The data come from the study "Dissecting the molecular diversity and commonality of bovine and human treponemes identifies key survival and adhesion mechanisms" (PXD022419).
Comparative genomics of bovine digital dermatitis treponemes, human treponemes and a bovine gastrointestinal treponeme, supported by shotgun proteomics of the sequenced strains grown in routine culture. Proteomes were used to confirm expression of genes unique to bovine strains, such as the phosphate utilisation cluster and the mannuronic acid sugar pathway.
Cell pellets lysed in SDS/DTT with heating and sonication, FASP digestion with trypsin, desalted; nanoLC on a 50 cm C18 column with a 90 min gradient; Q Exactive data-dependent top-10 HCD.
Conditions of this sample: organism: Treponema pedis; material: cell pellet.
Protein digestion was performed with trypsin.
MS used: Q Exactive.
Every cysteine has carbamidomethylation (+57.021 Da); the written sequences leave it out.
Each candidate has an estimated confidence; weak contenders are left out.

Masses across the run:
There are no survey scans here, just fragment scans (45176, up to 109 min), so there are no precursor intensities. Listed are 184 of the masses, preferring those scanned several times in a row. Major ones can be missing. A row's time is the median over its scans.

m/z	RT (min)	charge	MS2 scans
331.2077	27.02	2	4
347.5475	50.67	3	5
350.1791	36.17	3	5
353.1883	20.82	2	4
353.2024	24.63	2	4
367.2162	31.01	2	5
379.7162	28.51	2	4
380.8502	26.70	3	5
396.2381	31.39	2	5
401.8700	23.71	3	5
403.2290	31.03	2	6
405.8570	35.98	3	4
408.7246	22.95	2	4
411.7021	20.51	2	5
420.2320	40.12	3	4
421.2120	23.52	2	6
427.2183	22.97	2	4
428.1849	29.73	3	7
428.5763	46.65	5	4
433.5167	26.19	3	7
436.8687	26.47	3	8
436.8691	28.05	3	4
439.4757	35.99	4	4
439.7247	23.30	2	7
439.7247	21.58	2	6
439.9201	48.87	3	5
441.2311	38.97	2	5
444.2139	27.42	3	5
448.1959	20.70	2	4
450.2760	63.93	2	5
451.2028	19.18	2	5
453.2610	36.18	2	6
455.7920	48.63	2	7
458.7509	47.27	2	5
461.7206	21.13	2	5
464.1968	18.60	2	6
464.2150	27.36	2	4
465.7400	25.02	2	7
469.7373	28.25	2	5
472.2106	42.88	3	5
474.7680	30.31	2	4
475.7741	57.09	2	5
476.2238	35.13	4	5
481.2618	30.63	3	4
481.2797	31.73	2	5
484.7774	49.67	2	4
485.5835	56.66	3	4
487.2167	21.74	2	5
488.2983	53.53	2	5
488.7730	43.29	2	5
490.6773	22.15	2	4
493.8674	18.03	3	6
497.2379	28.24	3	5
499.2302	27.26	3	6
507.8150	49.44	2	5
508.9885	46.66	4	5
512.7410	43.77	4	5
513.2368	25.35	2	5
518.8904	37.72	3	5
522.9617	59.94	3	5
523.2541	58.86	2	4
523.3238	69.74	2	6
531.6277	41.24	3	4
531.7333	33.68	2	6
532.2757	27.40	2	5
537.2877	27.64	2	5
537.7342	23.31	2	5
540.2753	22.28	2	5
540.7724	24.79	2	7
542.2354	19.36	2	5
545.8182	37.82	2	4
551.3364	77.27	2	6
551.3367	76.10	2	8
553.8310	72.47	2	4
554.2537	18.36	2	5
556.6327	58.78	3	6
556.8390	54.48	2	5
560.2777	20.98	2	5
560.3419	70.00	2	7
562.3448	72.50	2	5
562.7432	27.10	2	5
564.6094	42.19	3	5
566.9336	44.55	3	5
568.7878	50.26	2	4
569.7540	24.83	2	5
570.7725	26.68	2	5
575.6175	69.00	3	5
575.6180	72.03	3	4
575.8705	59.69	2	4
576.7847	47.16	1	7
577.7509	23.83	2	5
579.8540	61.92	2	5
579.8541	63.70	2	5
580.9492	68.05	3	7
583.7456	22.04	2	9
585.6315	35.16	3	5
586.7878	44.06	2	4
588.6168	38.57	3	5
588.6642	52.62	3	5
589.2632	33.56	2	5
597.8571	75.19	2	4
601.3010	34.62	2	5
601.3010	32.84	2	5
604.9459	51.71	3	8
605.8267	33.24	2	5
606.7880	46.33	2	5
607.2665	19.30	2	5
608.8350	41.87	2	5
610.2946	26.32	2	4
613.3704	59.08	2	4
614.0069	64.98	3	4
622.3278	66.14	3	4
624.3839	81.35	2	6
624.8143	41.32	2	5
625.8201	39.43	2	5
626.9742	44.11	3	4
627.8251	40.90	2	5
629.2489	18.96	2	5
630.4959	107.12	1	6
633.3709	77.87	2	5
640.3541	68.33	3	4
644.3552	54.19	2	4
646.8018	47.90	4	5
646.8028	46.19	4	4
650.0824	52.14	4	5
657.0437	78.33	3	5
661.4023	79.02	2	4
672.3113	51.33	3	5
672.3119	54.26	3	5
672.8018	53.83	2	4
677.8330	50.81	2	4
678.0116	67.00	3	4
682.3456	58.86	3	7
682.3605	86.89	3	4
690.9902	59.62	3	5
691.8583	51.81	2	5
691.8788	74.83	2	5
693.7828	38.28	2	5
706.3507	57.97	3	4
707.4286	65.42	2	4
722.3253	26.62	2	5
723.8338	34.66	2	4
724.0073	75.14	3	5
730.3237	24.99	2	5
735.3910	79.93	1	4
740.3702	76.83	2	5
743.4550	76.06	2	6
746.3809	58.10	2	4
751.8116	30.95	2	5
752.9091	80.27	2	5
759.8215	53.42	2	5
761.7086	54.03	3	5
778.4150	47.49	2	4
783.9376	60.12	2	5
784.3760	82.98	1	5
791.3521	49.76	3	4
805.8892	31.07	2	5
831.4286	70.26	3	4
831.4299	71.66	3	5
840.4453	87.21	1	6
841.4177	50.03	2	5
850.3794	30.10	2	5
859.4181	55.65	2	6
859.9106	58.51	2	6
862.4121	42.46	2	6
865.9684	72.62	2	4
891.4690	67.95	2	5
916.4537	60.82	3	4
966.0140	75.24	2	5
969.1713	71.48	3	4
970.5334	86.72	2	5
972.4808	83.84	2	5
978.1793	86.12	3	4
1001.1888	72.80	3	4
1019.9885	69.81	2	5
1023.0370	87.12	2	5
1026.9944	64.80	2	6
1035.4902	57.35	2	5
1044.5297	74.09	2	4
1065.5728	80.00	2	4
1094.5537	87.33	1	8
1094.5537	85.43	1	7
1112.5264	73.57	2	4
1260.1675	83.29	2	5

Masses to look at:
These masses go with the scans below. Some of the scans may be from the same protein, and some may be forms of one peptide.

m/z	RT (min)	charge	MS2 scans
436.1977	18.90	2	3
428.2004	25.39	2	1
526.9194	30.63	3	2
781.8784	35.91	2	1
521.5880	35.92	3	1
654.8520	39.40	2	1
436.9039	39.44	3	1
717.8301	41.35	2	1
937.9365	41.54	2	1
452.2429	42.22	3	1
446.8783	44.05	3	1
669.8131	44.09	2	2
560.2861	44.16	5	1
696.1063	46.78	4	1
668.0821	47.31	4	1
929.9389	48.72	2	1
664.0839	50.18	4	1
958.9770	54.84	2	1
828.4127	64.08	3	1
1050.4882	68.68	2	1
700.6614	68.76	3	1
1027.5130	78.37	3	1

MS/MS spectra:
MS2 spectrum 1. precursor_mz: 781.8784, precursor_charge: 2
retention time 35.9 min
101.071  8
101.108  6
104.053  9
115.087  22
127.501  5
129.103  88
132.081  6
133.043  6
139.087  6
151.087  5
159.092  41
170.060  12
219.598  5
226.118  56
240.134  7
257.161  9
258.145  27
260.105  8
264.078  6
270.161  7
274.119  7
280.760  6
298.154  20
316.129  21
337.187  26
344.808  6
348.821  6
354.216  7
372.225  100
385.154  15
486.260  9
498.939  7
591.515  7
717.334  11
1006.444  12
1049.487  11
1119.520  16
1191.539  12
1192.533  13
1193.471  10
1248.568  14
Identified fragments:
372.225	y3
486.260	y4
1006.444	y8
1119.520	y9
1248.568	y10
717.334	b5
1191.539	b9
129.103	y1-H2O
257.161	y2-H2O
258.145	y2-NH3
298.154	b2-NH3
101.108	a1
226.118	PQ internal
260.105	MQ internal
274.119	LC internal
316.129	WE internal
101.071	immonium Q
104.053	immonium M
133.043	immonium C(cam)
159.092	immonium W
1192.533	b9 M+1
Best hit: KWELCMQTNPQK, 99%
Source protein: Malate dehydrogenase (TPE_1890, S6A8T0, Treponema pedis)

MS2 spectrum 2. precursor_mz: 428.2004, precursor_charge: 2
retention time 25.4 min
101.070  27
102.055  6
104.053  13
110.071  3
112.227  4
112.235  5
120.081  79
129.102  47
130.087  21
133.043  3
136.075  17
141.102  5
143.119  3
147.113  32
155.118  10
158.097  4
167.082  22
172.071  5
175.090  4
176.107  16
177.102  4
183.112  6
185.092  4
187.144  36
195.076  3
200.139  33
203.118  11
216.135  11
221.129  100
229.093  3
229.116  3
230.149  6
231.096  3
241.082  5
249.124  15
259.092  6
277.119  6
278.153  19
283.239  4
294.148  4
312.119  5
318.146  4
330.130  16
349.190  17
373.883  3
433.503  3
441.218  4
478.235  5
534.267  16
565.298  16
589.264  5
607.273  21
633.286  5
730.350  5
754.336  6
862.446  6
Identified fragments:
147.113	y1
278.153	y2
349.190	y3
478.235	y4
607.273	y5
754.336	y6
249.124	b2
129.102	y1-H2O
130.087	y1-NH3
589.264	y5-H2O
221.129	a2
231.096	EE-CO internal
241.082	EE-H2O internal
259.092	EE internal
277.119	FE internal
312.119	EEA-H2O internal
330.130	EEA internal
102.055	immonium E
104.053	immonium M
120.081	immonium F
Best hit: TFEEAMK, 99%
Source protein: Malate dehydrogenase (TPE_1890, S6A8T0, Treponema pedis)

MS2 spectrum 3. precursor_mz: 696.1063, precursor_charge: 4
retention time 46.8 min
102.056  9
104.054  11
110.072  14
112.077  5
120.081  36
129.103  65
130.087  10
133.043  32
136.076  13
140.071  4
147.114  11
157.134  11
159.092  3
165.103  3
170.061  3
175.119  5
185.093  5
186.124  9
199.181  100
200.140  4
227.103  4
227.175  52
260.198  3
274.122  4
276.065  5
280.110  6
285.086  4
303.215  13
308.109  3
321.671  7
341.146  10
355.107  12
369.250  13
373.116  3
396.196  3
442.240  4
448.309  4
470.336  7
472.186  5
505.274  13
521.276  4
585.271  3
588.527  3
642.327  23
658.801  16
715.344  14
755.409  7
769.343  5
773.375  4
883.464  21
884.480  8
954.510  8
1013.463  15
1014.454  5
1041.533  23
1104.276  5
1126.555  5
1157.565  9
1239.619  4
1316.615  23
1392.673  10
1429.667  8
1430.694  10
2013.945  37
Identified fragments:
147.114	y1
303.215	y2
505.274	y4
642.327	y5
321.671	y5^2+
755.409	y6
883.464	y8
442.240	y8^2+
954.510	y9
1041.533	y10
521.276	y10^2+
1316.615	y12
658.801	y12^2+
1429.667	y13
715.344	y13^2+
2013.945	y18
227.175	b2
1239.619	b12
129.103	y1-H2O
130.087	y1-NH3
199.181	a2
186.124	GK internal
227.103	PE internal
274.122	IC internal
276.065	CD internal
341.146	PEN internal
472.186	PENM internal
585.271	PENMI internal
102.056	immonium E
104.054	immonium M
110.072	immonium H
133.043	immonium C(cam)
Best hit: LILADGGKPENMIICDSAGALHSDRK, 99%
Source protein: Malate dehydrogenase (TPE_1890, S6A8T0, Treponema pedis)

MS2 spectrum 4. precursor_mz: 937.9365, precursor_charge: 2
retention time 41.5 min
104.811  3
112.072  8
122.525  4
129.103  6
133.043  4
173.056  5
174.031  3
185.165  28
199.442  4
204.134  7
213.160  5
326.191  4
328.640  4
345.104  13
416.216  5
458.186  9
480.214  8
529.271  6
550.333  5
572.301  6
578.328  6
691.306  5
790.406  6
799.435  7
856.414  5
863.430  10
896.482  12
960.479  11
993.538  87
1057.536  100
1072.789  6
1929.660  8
Identified fragments:
204.134	y2
480.214	y4
863.430	y9
960.479	y10
1057.536	y11
529.271	y11^2+
213.160	b2
129.103	y1-H2O
416.216	y4-CH4SO
572.301	y6-CH4SO
799.435	y9-CH4SO
896.482	y10-CH4SO
993.538	y11-CH4SO
185.165	a2
173.056	GD internal
345.104	GDGD internal
133.043	immonium C(cam)
Best hit: VLGDGDCTPPGGLGVM(ox)EGK, 90%
Source protein: Malate dehydrogenase (TPE_1890, S6A8T0, Treponema pedis)

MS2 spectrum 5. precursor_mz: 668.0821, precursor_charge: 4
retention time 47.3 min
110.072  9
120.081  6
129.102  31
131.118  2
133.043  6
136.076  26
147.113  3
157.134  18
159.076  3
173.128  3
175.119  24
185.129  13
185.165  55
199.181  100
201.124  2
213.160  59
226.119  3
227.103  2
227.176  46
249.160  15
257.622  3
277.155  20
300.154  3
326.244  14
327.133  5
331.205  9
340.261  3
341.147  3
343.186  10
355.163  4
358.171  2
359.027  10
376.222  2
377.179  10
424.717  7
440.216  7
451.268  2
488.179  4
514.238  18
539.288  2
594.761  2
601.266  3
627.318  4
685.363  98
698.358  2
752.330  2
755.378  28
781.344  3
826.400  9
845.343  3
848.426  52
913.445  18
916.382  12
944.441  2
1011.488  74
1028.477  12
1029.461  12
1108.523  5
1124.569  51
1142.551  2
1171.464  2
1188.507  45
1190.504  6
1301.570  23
Identified fragments:
175.119	y1
377.179	y3
514.238	y4
257.622	y4^2+
627.318	y5
698.358	y6
755.378	y7
913.445	y9
1028.477	y10
1188.507	y11
594.761	y11^2+
1301.570	y12
781.344	y14^2+
227.176	b2
340.261	b3
1171.464	y11-NH3
376.222	b8-NH3^2+
199.181	a2
300.154	LAD internal
341.147	PEN internal
358.171	DGGK internal
488.179	PENM(ox) internal
601.266	PENM(ox)I internal
110.072	immonium H
133.043	immonium C(cam)
Best hit: LILADGGKPENM(ox)IICDSAGALHSDR, 99%
Source protein: Malate dehydrogenase (TPE_1890, S6A8T0, Treponema pedis)
Likely interfering peptide: LVIYYPQEVGR, 2+, precursor 668.87. Ions: b2 213.160, b3 326.244, y6 685.363, y7 848.426, y8 1011.488, y9 1124.569

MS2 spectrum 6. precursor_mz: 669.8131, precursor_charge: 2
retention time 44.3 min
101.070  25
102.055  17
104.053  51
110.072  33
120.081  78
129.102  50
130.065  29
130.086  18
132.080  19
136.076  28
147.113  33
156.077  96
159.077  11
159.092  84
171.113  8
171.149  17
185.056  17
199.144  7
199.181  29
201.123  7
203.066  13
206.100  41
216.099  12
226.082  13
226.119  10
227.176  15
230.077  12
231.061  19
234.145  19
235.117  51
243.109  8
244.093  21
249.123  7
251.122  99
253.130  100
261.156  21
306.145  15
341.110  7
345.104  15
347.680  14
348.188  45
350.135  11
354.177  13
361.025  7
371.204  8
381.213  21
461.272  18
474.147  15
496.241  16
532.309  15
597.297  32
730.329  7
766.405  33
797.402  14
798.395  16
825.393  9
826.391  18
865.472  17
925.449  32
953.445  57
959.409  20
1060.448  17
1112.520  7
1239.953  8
Identified fragments:
147.113	y1
261.156	y2
348.188	y3
461.272	y4
532.309	y5
766.405	y7
865.472	y8
231.061	b2
345.104	b3
474.147	b4
129.102	y1-H2O
130.086	y1-NH3
203.066	a2
306.145	SFA internal
102.055	immonium E
120.081	immonium F
Best hit: DDNEVSFALSNK, 99%
Source protein: Malate dehydrogenase (TPE_1890, S6A8T0, Treponema pedis)

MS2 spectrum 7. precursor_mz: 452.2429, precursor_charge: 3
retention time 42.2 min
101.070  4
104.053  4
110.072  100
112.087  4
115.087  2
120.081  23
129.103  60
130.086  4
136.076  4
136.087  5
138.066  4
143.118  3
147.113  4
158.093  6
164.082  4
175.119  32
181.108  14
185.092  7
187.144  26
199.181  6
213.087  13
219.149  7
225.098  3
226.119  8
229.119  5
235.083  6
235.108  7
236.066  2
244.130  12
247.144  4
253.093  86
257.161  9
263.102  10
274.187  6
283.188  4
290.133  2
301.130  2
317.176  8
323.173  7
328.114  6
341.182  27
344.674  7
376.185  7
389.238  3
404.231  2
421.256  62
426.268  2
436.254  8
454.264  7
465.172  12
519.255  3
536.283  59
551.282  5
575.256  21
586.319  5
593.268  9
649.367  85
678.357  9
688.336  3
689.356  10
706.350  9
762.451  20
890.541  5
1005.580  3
Identified fragments:
175.119	y1
274.187	y2
421.256	y3
536.283	y4
649.367	y5
762.451	y6
890.541	y7
1005.580	y8
253.093	b2
465.172	b4
593.268	b5
706.350	b6
158.093	y1-NH3
257.161	y2-NH3
404.231	y3-NH3
519.255	y4-NH3
235.083	b2-H2O
575.256	b5-H2O
688.336	b6-H2O
344.674	b6-H2O^2+
225.098	a2
678.357	a6
185.092	DP-CO internal
213.087	DP internal
219.149	FV-CO internal
229.119	ID internal
235.108	DF-CO internal
244.130	DK internal
247.144	FV internal
263.102	DF internal
328.114	DPD internal
341.182	PDK internal
376.185	IDF internal
454.264	PDKI internal
110.072	immonium H
112.087	immonium R-NH3
120.081	immonium F
Best hit: HDPDKIIDFVR, 99%
Source protein: Malate dehydrogenase (TPE_1890, S6A8T0, Treponema pedis)

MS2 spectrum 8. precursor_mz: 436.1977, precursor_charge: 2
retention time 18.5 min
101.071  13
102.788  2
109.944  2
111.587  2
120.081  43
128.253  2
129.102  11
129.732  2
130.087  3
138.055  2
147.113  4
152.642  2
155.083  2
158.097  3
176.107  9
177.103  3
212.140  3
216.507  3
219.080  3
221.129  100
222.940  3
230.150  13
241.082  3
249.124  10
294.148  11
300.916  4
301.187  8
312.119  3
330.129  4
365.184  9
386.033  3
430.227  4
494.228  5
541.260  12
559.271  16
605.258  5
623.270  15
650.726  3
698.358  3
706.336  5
Relative to scan 2, the neutral mass is about 15.99 Da heavier. Recurring here: scan 2's b2 and y1. Moved by the same mass: scan 2's y2 to 294.148, y3 to 365.184, y4 to 494.228, y5 to 623.270.
Identified fragments:
147.113	y1
294.148	y2
365.184	y3
494.228	y4
623.270	y5
249.124	b2
129.102	y1-H2O
130.087	y1-NH3
230.150	y2-CH4SO
301.187	y3-CH4SO
430.227	y4-CH4SO
559.271	y5-CH4SO
605.258	y5-H2O
706.336	y6-CH4SO
221.129	a2
219.080	AM(ox) internal
312.119	EEA-H2O internal
330.129	EEA internal
120.081	immonium F
Best hit: TFEEAM(ox)K, 99%
Source protein: Malate dehydrogenase (TPE_1890, S6A8T0, Treponema pedis)

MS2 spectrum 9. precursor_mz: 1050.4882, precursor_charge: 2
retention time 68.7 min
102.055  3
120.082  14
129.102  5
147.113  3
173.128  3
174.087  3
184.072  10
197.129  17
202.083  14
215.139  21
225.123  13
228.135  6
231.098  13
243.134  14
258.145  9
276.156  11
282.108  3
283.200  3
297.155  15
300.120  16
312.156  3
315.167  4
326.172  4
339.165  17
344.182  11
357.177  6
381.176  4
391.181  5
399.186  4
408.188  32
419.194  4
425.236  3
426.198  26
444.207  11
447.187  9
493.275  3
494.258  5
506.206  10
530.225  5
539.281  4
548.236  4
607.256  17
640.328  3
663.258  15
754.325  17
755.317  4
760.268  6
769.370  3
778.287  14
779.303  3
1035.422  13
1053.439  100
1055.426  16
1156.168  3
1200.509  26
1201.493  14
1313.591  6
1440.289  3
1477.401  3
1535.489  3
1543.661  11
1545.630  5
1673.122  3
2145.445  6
Identified fragments:
147.113	y1
276.156	y2
391.181	y3
506.206	y4
607.256	y5
754.325	y6
1053.439	y9
1200.509	y10
1313.591	y11
1543.661	y13
243.134	b2
357.177	b3
444.207	b4
129.102	y1-H2O
258.145	y2-H2O
1035.422	y9-H2O
225.123	b2-H2O
339.165	b3-H2O
426.198	b4-H2O
539.281	b5-H2O
640.328	b6-H2O
769.370	b7-H2O
102.055	a1
215.139	a2
174.087	NS-CO internal
184.072	NS-H2O internal
202.083	NS internal
228.135	LN internal
231.098	TE internal
282.108	PSD-H2O internal
297.155	LNS-H2O internal
300.120	PSD internal
315.167	LNS internal
326.172	ITE-H2O internal
344.182	ITE internal
447.187	FPSD internal
548.236	PSDFT internal
663.258	PSDFTD internal
120.082	immonium F
Best hit: ELNSITELFPSDFTDDEK, 99%
Source protein: Malate dehydrogenase (TPE_1890, S6A8T0, Treponema pedis)

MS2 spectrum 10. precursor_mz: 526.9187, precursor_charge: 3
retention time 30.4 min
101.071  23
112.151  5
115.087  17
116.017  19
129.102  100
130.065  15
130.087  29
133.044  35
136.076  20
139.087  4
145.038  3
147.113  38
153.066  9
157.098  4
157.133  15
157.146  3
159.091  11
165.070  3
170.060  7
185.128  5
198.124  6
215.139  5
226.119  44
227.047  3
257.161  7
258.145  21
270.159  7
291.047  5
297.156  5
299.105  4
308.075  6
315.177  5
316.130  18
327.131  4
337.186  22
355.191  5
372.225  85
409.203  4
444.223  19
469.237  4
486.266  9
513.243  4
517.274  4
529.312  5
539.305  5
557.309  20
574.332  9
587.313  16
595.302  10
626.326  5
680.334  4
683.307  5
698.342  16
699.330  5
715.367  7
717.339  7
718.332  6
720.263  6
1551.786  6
Relative to scan 1, the neutral mass is about 15.99 Da heavier. Shared peaks include that scan's b5, y3 and y4.
Identified fragments:
147.113	y1
372.225	y3
486.266	y4
587.313	y5
715.367	y6
315.177	b2
444.223	b3
557.309	b4
717.339	b5
129.102	y1-H2O
130.087	y1-NH3
257.161	y2-H2O
258.145	y2-NH3
355.191	y3-NH3
469.237	y4-NH3
698.342	y6-NH3
539.305	b4-H2O
699.330	b5-H2O
529.312	a4
101.071	immonium Q
133.044	immonium C(cam)
159.091	immonium W
Best hit: KWELCM(ox)QTNPQK, 99%
Source protein: Malate dehydrogenase (TPE_1890, S6A8T0, Treponema pedis)

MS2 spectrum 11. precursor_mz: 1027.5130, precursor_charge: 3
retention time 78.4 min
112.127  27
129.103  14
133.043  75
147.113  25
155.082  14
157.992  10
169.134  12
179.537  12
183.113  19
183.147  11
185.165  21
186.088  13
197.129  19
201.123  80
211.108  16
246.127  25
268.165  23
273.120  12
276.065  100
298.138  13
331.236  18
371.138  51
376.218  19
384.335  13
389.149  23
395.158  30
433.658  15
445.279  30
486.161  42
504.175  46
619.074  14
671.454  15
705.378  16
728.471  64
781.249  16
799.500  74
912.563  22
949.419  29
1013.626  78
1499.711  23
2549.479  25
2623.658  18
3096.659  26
Identified fragments:
147.113	y1
331.236	y3
445.279	y4
671.454	y6
728.471	y7
799.500	y8
1013.626	y10
389.149	b3
504.175	b4
129.103	y1-H2O
211.108	b2-H2O
371.138	b3-H2O
486.161	b4-H2O
201.123	a2
169.134	PV-CO internal
186.088	QG internal
197.129	PV internal
276.065	CD internal
133.043	immonium C(cam)
Best hit: EVCDIPVWHDDAQGTACITLAGLLNALK, 90%
Source protein: Malate dehydrogenase (TPE_1890, S6A8T0, Treponema pedis)

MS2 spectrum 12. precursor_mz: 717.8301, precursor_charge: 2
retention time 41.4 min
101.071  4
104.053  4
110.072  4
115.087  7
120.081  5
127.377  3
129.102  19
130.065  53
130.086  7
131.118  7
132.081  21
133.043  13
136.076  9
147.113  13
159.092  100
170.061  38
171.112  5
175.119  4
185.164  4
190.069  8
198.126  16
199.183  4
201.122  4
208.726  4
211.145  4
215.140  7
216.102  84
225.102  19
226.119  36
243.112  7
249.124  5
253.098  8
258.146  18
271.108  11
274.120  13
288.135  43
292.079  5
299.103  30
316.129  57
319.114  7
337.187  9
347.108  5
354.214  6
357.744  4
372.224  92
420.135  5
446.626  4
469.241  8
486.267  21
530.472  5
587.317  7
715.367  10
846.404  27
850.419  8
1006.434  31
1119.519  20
Compared with scan 1, the neutral mass is about 128.10 Da lighter. Recurring here: scan 1's y3, y4, y8 and y9.
Identified fragments:
147.113	y1
372.224	y3
486.267	y4
587.317	y5
715.367	y6
846.404	y7
1006.434	y8
1119.519	y9
316.129	b2
129.102	y1-H2O
130.086	y1-NH3
258.146	y2-NH3
354.214	y3-H2O
469.241	y4-NH3
288.135	a2
198.126	PQ-CO internal
226.119	PQ internal
274.120	LC internal
292.079	CM internal
420.135	CMQ internal
101.071	immonium Q
104.053	immonium M
133.043	immonium C(cam)
159.092	immonium W
Best hit: WELCMQTNPQK, 99%
Source protein: Malate dehydrogenase (TPE_1890, S6A8T0, Treponema pedis)

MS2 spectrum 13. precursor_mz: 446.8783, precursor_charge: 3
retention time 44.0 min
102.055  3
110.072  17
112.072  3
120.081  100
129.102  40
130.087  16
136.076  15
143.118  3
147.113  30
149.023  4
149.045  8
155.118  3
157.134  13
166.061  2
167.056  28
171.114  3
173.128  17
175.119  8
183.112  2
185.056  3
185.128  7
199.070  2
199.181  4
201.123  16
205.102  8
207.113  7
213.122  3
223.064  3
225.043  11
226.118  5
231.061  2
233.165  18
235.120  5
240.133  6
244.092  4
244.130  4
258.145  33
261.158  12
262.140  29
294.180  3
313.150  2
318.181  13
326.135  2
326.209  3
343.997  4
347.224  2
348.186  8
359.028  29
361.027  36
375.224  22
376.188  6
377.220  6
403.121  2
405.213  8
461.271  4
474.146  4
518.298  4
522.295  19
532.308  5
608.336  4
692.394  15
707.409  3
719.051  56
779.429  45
Same neutral mass as scan 6, in a different charge state and at about the same time. The peaks in common include that scan's b2, b4, y1, y2, y3, y4 and y5.
Identified fragments:
147.113	y1
261.158	y2
348.186	y3
461.271	y4
532.308	y5
231.061	b2
474.146	b4
129.102	y1-H2O
130.087	y1-NH3
244.130	y2-NH3
258.145	y5-NH3^2+
405.213	VSFA internal
102.055	immonium E
120.081	immonium F
Best hit: DDNEVSFALSNK, 99%
Source protein: Malate dehydrogenase (TPE_1890, S6A8T0, Treponema pedis)
Likely interfering peptide: ISGLFLDK, 2+, precursor 446.76. Ions: b2 201.123, y2 262.140, y3 375.224, b5 518.298, y4 522.295, y6 692.394, y7 779.429

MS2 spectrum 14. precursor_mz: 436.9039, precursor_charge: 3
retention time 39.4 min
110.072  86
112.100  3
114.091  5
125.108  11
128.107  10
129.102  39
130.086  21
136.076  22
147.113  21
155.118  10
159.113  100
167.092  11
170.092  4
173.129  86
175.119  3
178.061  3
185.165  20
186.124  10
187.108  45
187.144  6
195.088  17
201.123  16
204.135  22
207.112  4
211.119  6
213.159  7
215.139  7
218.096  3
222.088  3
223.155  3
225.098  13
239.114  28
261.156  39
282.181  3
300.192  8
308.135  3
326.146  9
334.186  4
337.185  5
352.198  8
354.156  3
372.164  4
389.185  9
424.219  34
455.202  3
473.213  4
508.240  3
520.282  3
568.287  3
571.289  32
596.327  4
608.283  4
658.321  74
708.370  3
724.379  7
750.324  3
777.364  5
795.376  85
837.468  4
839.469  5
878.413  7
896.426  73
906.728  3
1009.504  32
Identified fragments:
147.113	y1
204.135	y2
261.156	y3
424.219	y4
571.289	y5
658.321	y6
795.376	y7
896.426	y8
1009.504	y9
201.123	b2
300.192	b3
129.102	y1-H2O
130.086	y1-NH3
186.124	y2-H2O
187.108	y2-NH3
777.364	y7-H2O
389.185	y7-H2O^2+
878.413	y8-H2O
282.181	b3-H2O
173.129	a2
185.165	VL-CO internal
187.144	LT-CO internal
211.119	TH-CO internal
213.159	VL internal
215.139	LT internal
225.098	HS internal
239.114	TH internal
308.135	THS-H2O internal
326.146	THS internal
334.186	LTH-H2O internal
352.198	LTH internal
354.156	HSF-H2O internal
372.164	HSF internal
473.213	THSF internal
110.072	immonium H
136.076	immonium Y
Best hit: LSVLTHSFYGGK, 99%
Source protein: Malate dehydrogenase (TPE_1890, S6A8T0, Treponema pedis)

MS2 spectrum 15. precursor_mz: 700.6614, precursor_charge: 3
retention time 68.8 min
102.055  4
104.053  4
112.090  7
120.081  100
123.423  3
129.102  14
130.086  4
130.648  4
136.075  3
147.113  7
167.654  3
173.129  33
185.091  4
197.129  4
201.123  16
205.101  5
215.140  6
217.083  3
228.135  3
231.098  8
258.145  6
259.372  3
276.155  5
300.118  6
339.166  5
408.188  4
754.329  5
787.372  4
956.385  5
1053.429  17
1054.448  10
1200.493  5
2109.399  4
The same neutral mass as scan 9, at another charge and at about the same time. Recurring here: scan 9's y1, y2, y6, y9 and y10.
Identified fragments:
147.113	y1
276.155	y2
754.329	y6
956.385	y8
1053.429	y9
1200.493	y10
787.372	b7
129.102	y1-H2O
130.086	y1-NH3
258.145	y2-H2O
339.166	b3-H2O
102.055	a1
215.140	a2
173.129	SI-CO internal
185.091	PS internal
201.123	SI internal
217.083	TD internal
228.135	LN internal
231.098	TE internal
300.118	PSD internal
120.081	immonium F
Best hit: ELNSITELFPSDFTDDEK, 90%
Source protein: Malate dehydrogenase (TPE_1890, S6A8T0, Treponema pedis)

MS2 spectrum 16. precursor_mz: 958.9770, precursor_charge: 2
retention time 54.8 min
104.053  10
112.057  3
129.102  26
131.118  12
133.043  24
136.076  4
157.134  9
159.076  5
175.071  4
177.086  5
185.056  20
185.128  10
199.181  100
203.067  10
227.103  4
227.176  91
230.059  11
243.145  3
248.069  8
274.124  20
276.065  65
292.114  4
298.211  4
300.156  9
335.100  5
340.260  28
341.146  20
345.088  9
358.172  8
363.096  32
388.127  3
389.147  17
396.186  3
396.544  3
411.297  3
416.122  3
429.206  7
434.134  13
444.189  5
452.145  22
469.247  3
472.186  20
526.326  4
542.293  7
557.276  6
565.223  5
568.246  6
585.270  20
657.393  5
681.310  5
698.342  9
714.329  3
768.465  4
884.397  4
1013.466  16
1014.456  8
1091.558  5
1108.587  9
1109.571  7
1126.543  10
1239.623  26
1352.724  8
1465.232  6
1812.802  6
Relative to scan 3, this peptide measures about 864.46 Da lighter. Recurring here: that scan's b2 and b12. Shifted by that mass: scan 3's y13 to 565.223 (y5 here).
Identified fragments:
177.086	y2
292.114	y3
452.145	y4
565.223	y5
227.176	b2
340.260	b3
411.297	b4
526.326	b5
768.465	b8
1108.587	b11
1239.623	b12
1352.724	b13
159.076	y2-H2O
434.134	y4-H2O
1091.558	b11-NH3
199.181	a2
157.134	LA-CO internal
175.071	DS-CO internal
185.056	DS-H2O internal
185.128	LA internal
203.067	DS internal
227.103	PE internal
243.145	GGK internal
248.069	CD-CO internal
274.124	IC internal
276.065	CD internal
298.211	ILA internal
300.156	LAD internal
341.146	PEN internal
345.088	CDS-H2O internal
358.172	DGGK internal
363.096	CDS internal
389.147	ICD internal
472.186	PENM internal
585.270	PENMI internal
104.053	immonium M
133.043	immonium C(cam)
Best hit: LILADGGKPENMIICDSA, 99%
Source protein: Malate dehydrogenase (TPE_1890, S6A8T0, Treponema pedis)

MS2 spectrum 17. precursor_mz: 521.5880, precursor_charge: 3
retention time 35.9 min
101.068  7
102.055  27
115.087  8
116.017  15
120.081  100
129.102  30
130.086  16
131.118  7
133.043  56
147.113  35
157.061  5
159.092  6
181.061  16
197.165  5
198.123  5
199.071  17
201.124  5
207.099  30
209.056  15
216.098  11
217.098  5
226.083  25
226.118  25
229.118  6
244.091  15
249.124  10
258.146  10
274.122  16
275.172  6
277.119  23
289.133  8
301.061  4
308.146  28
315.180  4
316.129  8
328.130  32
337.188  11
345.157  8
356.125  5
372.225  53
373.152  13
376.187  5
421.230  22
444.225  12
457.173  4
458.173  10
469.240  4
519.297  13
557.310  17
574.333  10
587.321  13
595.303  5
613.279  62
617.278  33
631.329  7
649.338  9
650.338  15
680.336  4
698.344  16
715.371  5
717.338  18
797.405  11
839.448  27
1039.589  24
Compared with scan 10, this peptide measures about 15.99 Da lighter. Recurring here: that scan's b2, b3, b4, b5, y1, y3, y5 and y6.
Identified fragments:
147.113	y1
275.172	y2
372.225	y3
587.321	y5
715.371	y6
315.180	b2
444.225	b3
557.310	b4
717.338	b5
129.102	y1-H2O
130.086	y1-NH3
258.146	y2-NH3
469.240	y4-NH3
698.344	y6-NH3
102.055	immonium E
133.043	immonium C(cam)
159.092	immonium W
Best hit: KWELCMQTNPQK, 99%
Source protein: Malate dehydrogenase (TPE_1890, S6A8T0, Treponema pedis)

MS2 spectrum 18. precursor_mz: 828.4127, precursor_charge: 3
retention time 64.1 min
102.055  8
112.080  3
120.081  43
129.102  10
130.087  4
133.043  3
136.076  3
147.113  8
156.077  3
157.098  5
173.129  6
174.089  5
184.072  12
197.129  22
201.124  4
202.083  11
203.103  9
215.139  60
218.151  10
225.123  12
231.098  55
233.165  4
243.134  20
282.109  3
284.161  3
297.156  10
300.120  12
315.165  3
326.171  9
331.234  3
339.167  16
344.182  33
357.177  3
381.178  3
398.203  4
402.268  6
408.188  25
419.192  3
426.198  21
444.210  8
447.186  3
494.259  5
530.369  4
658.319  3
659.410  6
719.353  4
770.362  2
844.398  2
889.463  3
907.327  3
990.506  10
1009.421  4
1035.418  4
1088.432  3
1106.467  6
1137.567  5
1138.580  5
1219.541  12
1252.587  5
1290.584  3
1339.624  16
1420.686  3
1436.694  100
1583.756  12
Relative to scan 15, the neutral mass is about 383.25 Da heavier. Recurring here: scan 15's y1. Shifted by that mass: that scan's y2 to 659.410 (y6 here), y6 to 1137.567 (y10 here), y8 to 1339.624 (y12 here), y9 to 1436.694 (y13 here), y10 to 1583.756 (y14 here).
Identified fragments:
147.113	y1
218.151	y2
331.234	y3
402.268	y4
530.369	y5
659.410	y6
889.463	y8
990.506	y9
1137.567	y10
1339.624	y12
1436.694	y13
1583.756	y14
243.134	b2
357.177	b3
444.210	b4
129.102	y1-H2O
130.087	y1-NH3
201.124	y2-NH3
225.123	b2-H2O
339.167	b3-H2O
426.198	b4-H2O
770.362	b7-NH3
102.055	a1
215.139	a2
174.089	NS-CO internal
184.072	NS-H2O internal
202.083	NS internal
203.103	TE-CO internal
231.098	TE internal
282.109	PSD-H2O internal
297.156	LNS-H2O internal
300.120	PSD internal
315.165	LNS internal
326.171	ITE-H2O internal
344.182	ITE internal
447.186	FPSD internal
120.081	immonium F
1138.580	y10 M+1
Best hit: ELNSITELFPSDFTDDEKALAK, 99%
Source protein: Malate dehydrogenase (TPE_1890, S6A8T0, Treponema pedis)

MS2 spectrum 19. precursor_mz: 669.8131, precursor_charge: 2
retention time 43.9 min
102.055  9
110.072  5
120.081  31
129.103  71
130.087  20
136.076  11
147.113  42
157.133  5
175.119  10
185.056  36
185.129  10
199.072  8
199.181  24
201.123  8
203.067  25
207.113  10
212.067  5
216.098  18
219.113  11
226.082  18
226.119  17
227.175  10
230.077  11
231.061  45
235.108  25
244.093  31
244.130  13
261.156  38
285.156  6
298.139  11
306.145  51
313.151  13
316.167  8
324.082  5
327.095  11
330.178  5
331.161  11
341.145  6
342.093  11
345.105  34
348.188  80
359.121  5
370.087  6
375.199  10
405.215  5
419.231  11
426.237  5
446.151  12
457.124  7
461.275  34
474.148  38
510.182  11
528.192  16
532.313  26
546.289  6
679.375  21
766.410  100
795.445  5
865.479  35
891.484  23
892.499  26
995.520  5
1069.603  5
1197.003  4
Same precursor as scan 6 and at about the same time. The peaks in common include scan 6's b4, y1, y2, y3, y4, y5, y7 and y8.
Identified fragments:
147.113	y1
261.156	y2
348.188	y3
461.275	y4
532.313	y5
679.375	y6
766.410	y7
865.479	y8
231.061	b2
345.105	b3
474.148	b4
129.103	y1-H2O
130.087	y1-NH3
244.130	y2-NH3
330.178	y3-H2O
331.161	y3-NH3
375.199	y7-NH3^2+
327.095	b3-H2O
457.124	b4-NH3
203.067	a2
446.151	a4
157.133	AL-CO internal
185.129	AL internal
201.123	LS internal
207.113	SF-CO internal
216.098	NE-CO internal
219.113	FA internal
226.082	NE-H2O internal
230.077	DN internal
235.108	SF internal
244.093	NE internal
306.145	SFA internal
359.121	DNE internal
405.215	VSFA internal
419.231	SFAL internal
102.055	immonium E
120.081	immonium F
Best hit: DDNEVSFALSNK, 99%
Source protein: Malate dehydrogenase (TPE_1890, S6A8T0, Treponema pedis)

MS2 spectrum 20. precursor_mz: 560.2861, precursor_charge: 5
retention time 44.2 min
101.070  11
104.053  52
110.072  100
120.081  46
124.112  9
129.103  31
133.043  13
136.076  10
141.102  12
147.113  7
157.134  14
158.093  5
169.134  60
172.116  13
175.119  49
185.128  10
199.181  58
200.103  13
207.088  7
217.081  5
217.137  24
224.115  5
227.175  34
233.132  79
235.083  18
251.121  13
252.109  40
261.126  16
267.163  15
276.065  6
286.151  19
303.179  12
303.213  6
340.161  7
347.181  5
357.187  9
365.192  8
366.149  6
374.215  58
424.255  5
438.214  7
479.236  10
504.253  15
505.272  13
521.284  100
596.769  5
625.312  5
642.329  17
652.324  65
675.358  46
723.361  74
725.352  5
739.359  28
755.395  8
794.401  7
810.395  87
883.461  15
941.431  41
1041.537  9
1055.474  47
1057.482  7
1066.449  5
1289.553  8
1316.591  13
Compared with scan 3, the neutral mass is about 16.00 Da heavier. Shared peaks include scan 3's b2, y1, y2, y4, y5, y8, y10 and y12.
Identified fragments:
147.113	y1
303.213	y2
505.272	y4
642.329	y5
883.461	y8
1041.537	y10
1316.591	y12
227.175	b2
129.103	y1-H2O
625.312	y5-NH3
424.255	b9-H2O^2+
199.181	a2
200.103	AGA internal
104.053	immonium M
110.072	immonium H
133.043	immonium C(cam)
Best hit: LILADGGKPENM(ox)IICDSAGALHSDRK, 90%
Source protein: Malate dehydrogenase (TPE_1890, S6A8T0, Treponema pedis)
Likely interfering peptide: M(ox)IINHNMSAMFAQR, 3+, precursor 560.60. Ions: y1 175.119, b2 261.126, y2 303.179, y3 374.215, y4 521.284, y5 652.324, y6 723.361, b6 739.359, y7 810.395, y8 941.431, y9 1055.474

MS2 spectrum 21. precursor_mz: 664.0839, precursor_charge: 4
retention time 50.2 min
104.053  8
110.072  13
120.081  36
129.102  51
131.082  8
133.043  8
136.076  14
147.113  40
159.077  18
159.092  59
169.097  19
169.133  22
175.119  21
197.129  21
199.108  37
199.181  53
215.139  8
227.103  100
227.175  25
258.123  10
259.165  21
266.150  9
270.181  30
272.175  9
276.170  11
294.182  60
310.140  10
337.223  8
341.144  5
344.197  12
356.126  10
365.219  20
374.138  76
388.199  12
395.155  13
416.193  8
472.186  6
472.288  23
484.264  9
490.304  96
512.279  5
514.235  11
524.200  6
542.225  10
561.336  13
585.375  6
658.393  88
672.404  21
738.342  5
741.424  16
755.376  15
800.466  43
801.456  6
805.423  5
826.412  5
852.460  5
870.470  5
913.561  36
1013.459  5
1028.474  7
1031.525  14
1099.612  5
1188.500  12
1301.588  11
Relative to scan 5, the neutral mass is about 15.99 Da lighter. Recurring here: scan 5's b2, y1, y4, y7, y10, y11 and y12.
Identified fragments:
175.119	y1
514.235	y4
755.376	y7
826.412	y8
1028.474	y10
1188.500	y11
1301.588	y12
227.175	b2
738.342	y7-NH3
199.181	a2
104.053	immonium M
110.072	immonium H
133.043	immonium C(cam)
Best hit: LILADGGKPENMIICDSAGALHSDR, 90%
Source protein: Malate dehydrogenase (TPE_1890, S6A8T0, Treponema pedis)

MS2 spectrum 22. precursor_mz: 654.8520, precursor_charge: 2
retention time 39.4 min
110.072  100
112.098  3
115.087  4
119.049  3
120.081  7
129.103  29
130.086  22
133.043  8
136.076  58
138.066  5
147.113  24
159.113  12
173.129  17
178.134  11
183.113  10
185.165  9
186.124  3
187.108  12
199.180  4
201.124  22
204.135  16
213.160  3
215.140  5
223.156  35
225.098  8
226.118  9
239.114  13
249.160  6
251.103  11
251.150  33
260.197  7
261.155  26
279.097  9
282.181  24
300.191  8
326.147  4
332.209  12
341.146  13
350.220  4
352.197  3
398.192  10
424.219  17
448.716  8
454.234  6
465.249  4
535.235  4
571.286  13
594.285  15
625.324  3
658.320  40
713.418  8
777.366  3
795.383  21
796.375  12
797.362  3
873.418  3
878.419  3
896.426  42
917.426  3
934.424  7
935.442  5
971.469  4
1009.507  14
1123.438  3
Same neutral mass as scan 14, at another charge and at about the same time. Recurring here: that scan's y2, y3, y4, y5, y6, y7, y8 and y9.
Identified fragments:
147.113	y1
204.135	y2
261.155	y3
424.219	y4
571.286	y5
658.320	y6
795.383	y7
398.192	y7^2+
896.426	y8
448.716	y8^2+
1009.507	y9
201.124	b2
300.191	b3
129.103	y1-H2O
130.086	y1-NH3
186.124	y2-H2O
187.108	y2-NH3
777.366	y7-H2O
878.419	y8-H2O
183.113	b2-H2O
282.181	b3-H2O
173.129	a2
185.165	VL-CO internal
213.160	VL internal
215.140	LT internal
225.098	HS internal
239.114	TH internal
326.147	THS internal
352.197	LTH internal
110.072	immonium H
120.081	immonium F
136.076	immonium Y
Best hit: LSVLTHSFYGGK, 99%
Source protein: Malate dehydrogenase (TPE_1890, S6A8T0, Treponema pedis)

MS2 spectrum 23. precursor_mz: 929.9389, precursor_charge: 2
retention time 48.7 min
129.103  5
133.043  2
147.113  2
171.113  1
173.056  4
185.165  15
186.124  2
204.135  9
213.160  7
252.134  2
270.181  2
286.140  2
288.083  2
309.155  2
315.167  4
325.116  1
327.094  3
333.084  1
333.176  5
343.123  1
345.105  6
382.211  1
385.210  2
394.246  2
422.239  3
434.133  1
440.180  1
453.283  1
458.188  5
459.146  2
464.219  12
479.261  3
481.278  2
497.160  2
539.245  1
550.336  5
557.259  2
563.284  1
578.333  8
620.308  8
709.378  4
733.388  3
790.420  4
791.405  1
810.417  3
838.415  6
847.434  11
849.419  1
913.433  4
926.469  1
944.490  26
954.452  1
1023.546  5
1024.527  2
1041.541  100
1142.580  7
Compared with scan 4, this peptide measures about 16.00 Da lighter. Shared peaks include scan 4's b2 and y2. Shifted by that mass: that scan's y4 to 464.219, y9 to 847.434, y10 to 944.490, y11 to 1041.541.
Identified fragments:
147.113	y1
204.135	y2
333.176	y3
464.219	y4
563.284	y5
620.308	y6
733.388	y7
790.420	y8
847.434	y9
944.490	y10
1041.541	y11
1142.580	y12
213.160	b2
270.181	b3
385.210	b4
557.259	b6
129.103	y1-H2O
186.124	y2-H2O
315.167	y3-H2O
926.469	y10-H2O
1023.546	y11-H2O
1024.527	y11-NH3
539.245	b6-H2O
185.165	a2
171.113	LG internal
173.056	GD internal
252.134	PPG internal
286.140	LGD internal
288.083	DGD internal
309.155	PPGG internal
333.084	GDC internal
345.105	GDGD internal
382.211	PGGLG internal
422.239	PPGGL internal
434.133	GDCT internal
479.261	PPGGLG internal
481.278	PGGLGV internal
133.043	immonium C(cam)
Best hit: VLGDGDCTPPGGLGVMEGK, 99%
Source protein: Malate dehydrogenase (TPE_1890, S6A8T0, Treponema pedis)

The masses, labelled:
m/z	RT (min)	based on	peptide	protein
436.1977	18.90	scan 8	TFEEAM(ox)K	Malate dehydrogenase (S6A8T0)
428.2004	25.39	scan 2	TFEEAMK	Malate dehydrogenase (S6A8T0)
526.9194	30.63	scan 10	KWELCM(ox)QTNPQK	Malate dehydrogenase (S6A8T0)
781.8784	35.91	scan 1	KWELCMQTNPQK	Malate dehydrogenase (S6A8T0)
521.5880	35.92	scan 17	KWELCMQTNPQK	Malate dehydrogenase (S6A8T0)
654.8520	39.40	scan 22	LSVLTHSFYGGK	Malate dehydrogenase (S6A8T0)
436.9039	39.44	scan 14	LSVLTHSFYGGK	Malate dehydrogenase (S6A8T0)
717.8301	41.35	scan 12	WELCMQTNPQK	Malate dehydrogenase (S6A8T0)
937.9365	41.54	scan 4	VLGDGDCTPPGGLGVM(ox)EGK	Malate dehydrogenase (S6A8T0)
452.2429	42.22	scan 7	HDPDKIIDFVR	Malate dehydrogenase (S6A8T0)
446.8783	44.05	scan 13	DDNEVSFALSNK	Malate dehydrogenase (S6A8T0)
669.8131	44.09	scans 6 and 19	DDNEVSFALSNK	Malate dehydrogenase (S6A8T0)
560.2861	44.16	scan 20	LILADGGKPENM(ox)IICDSAGALHSDRK	Malate dehydrogenase (S6A8T0)
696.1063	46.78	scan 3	LILADGGKPENMIICDSAGALHSDRK	Malate dehydrogenase (S6A8T0)
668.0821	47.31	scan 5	LILADGGKPENM(ox)IICDSAGALHSDR	Malate dehydrogenase (S6A8T0)
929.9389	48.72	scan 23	VLGDGDCTPPGGLGVMEGK	Malate dehydrogenase (S6A8T0)
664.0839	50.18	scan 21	LILADGGKPENMIICDSAGALHSDR	Malate dehydrogenase (S6A8T0)
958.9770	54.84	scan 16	LILADGGKPENMIICDSA	Malate dehydrogenase (S6A8T0)
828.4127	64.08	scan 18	ELNSITELFPSDFTDDEKALAK	Malate dehydrogenase (S6A8T0)
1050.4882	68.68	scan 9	ELNSITELFPSDFTDDEK	Malate dehydrogenase (S6A8T0)
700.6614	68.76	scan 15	ELNSITELFPSDFTDDEK	Malate dehydrogenase (S6A8T0)
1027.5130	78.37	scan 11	EVCDIPVWHDDAQGTACITLAGLLNALK	Malate dehydrogenase (S6A8T0)

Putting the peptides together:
- Scans 1, 2, 3, 4, 5, 6, 7, 8, 9, 10, 11, 12, 13, 14, 15, 16, 17, 18, 19, 20, 21, 22 and 23: 13 peptides of Malate dehydrogenase (TPE_1890, S6A8T0, Treponema pedis). These scans cover residues 7-28, 35-46, 78-89, 102-120, 156-166, 194-221, 247-272, 283-294 and 297-303 of its 498 residues.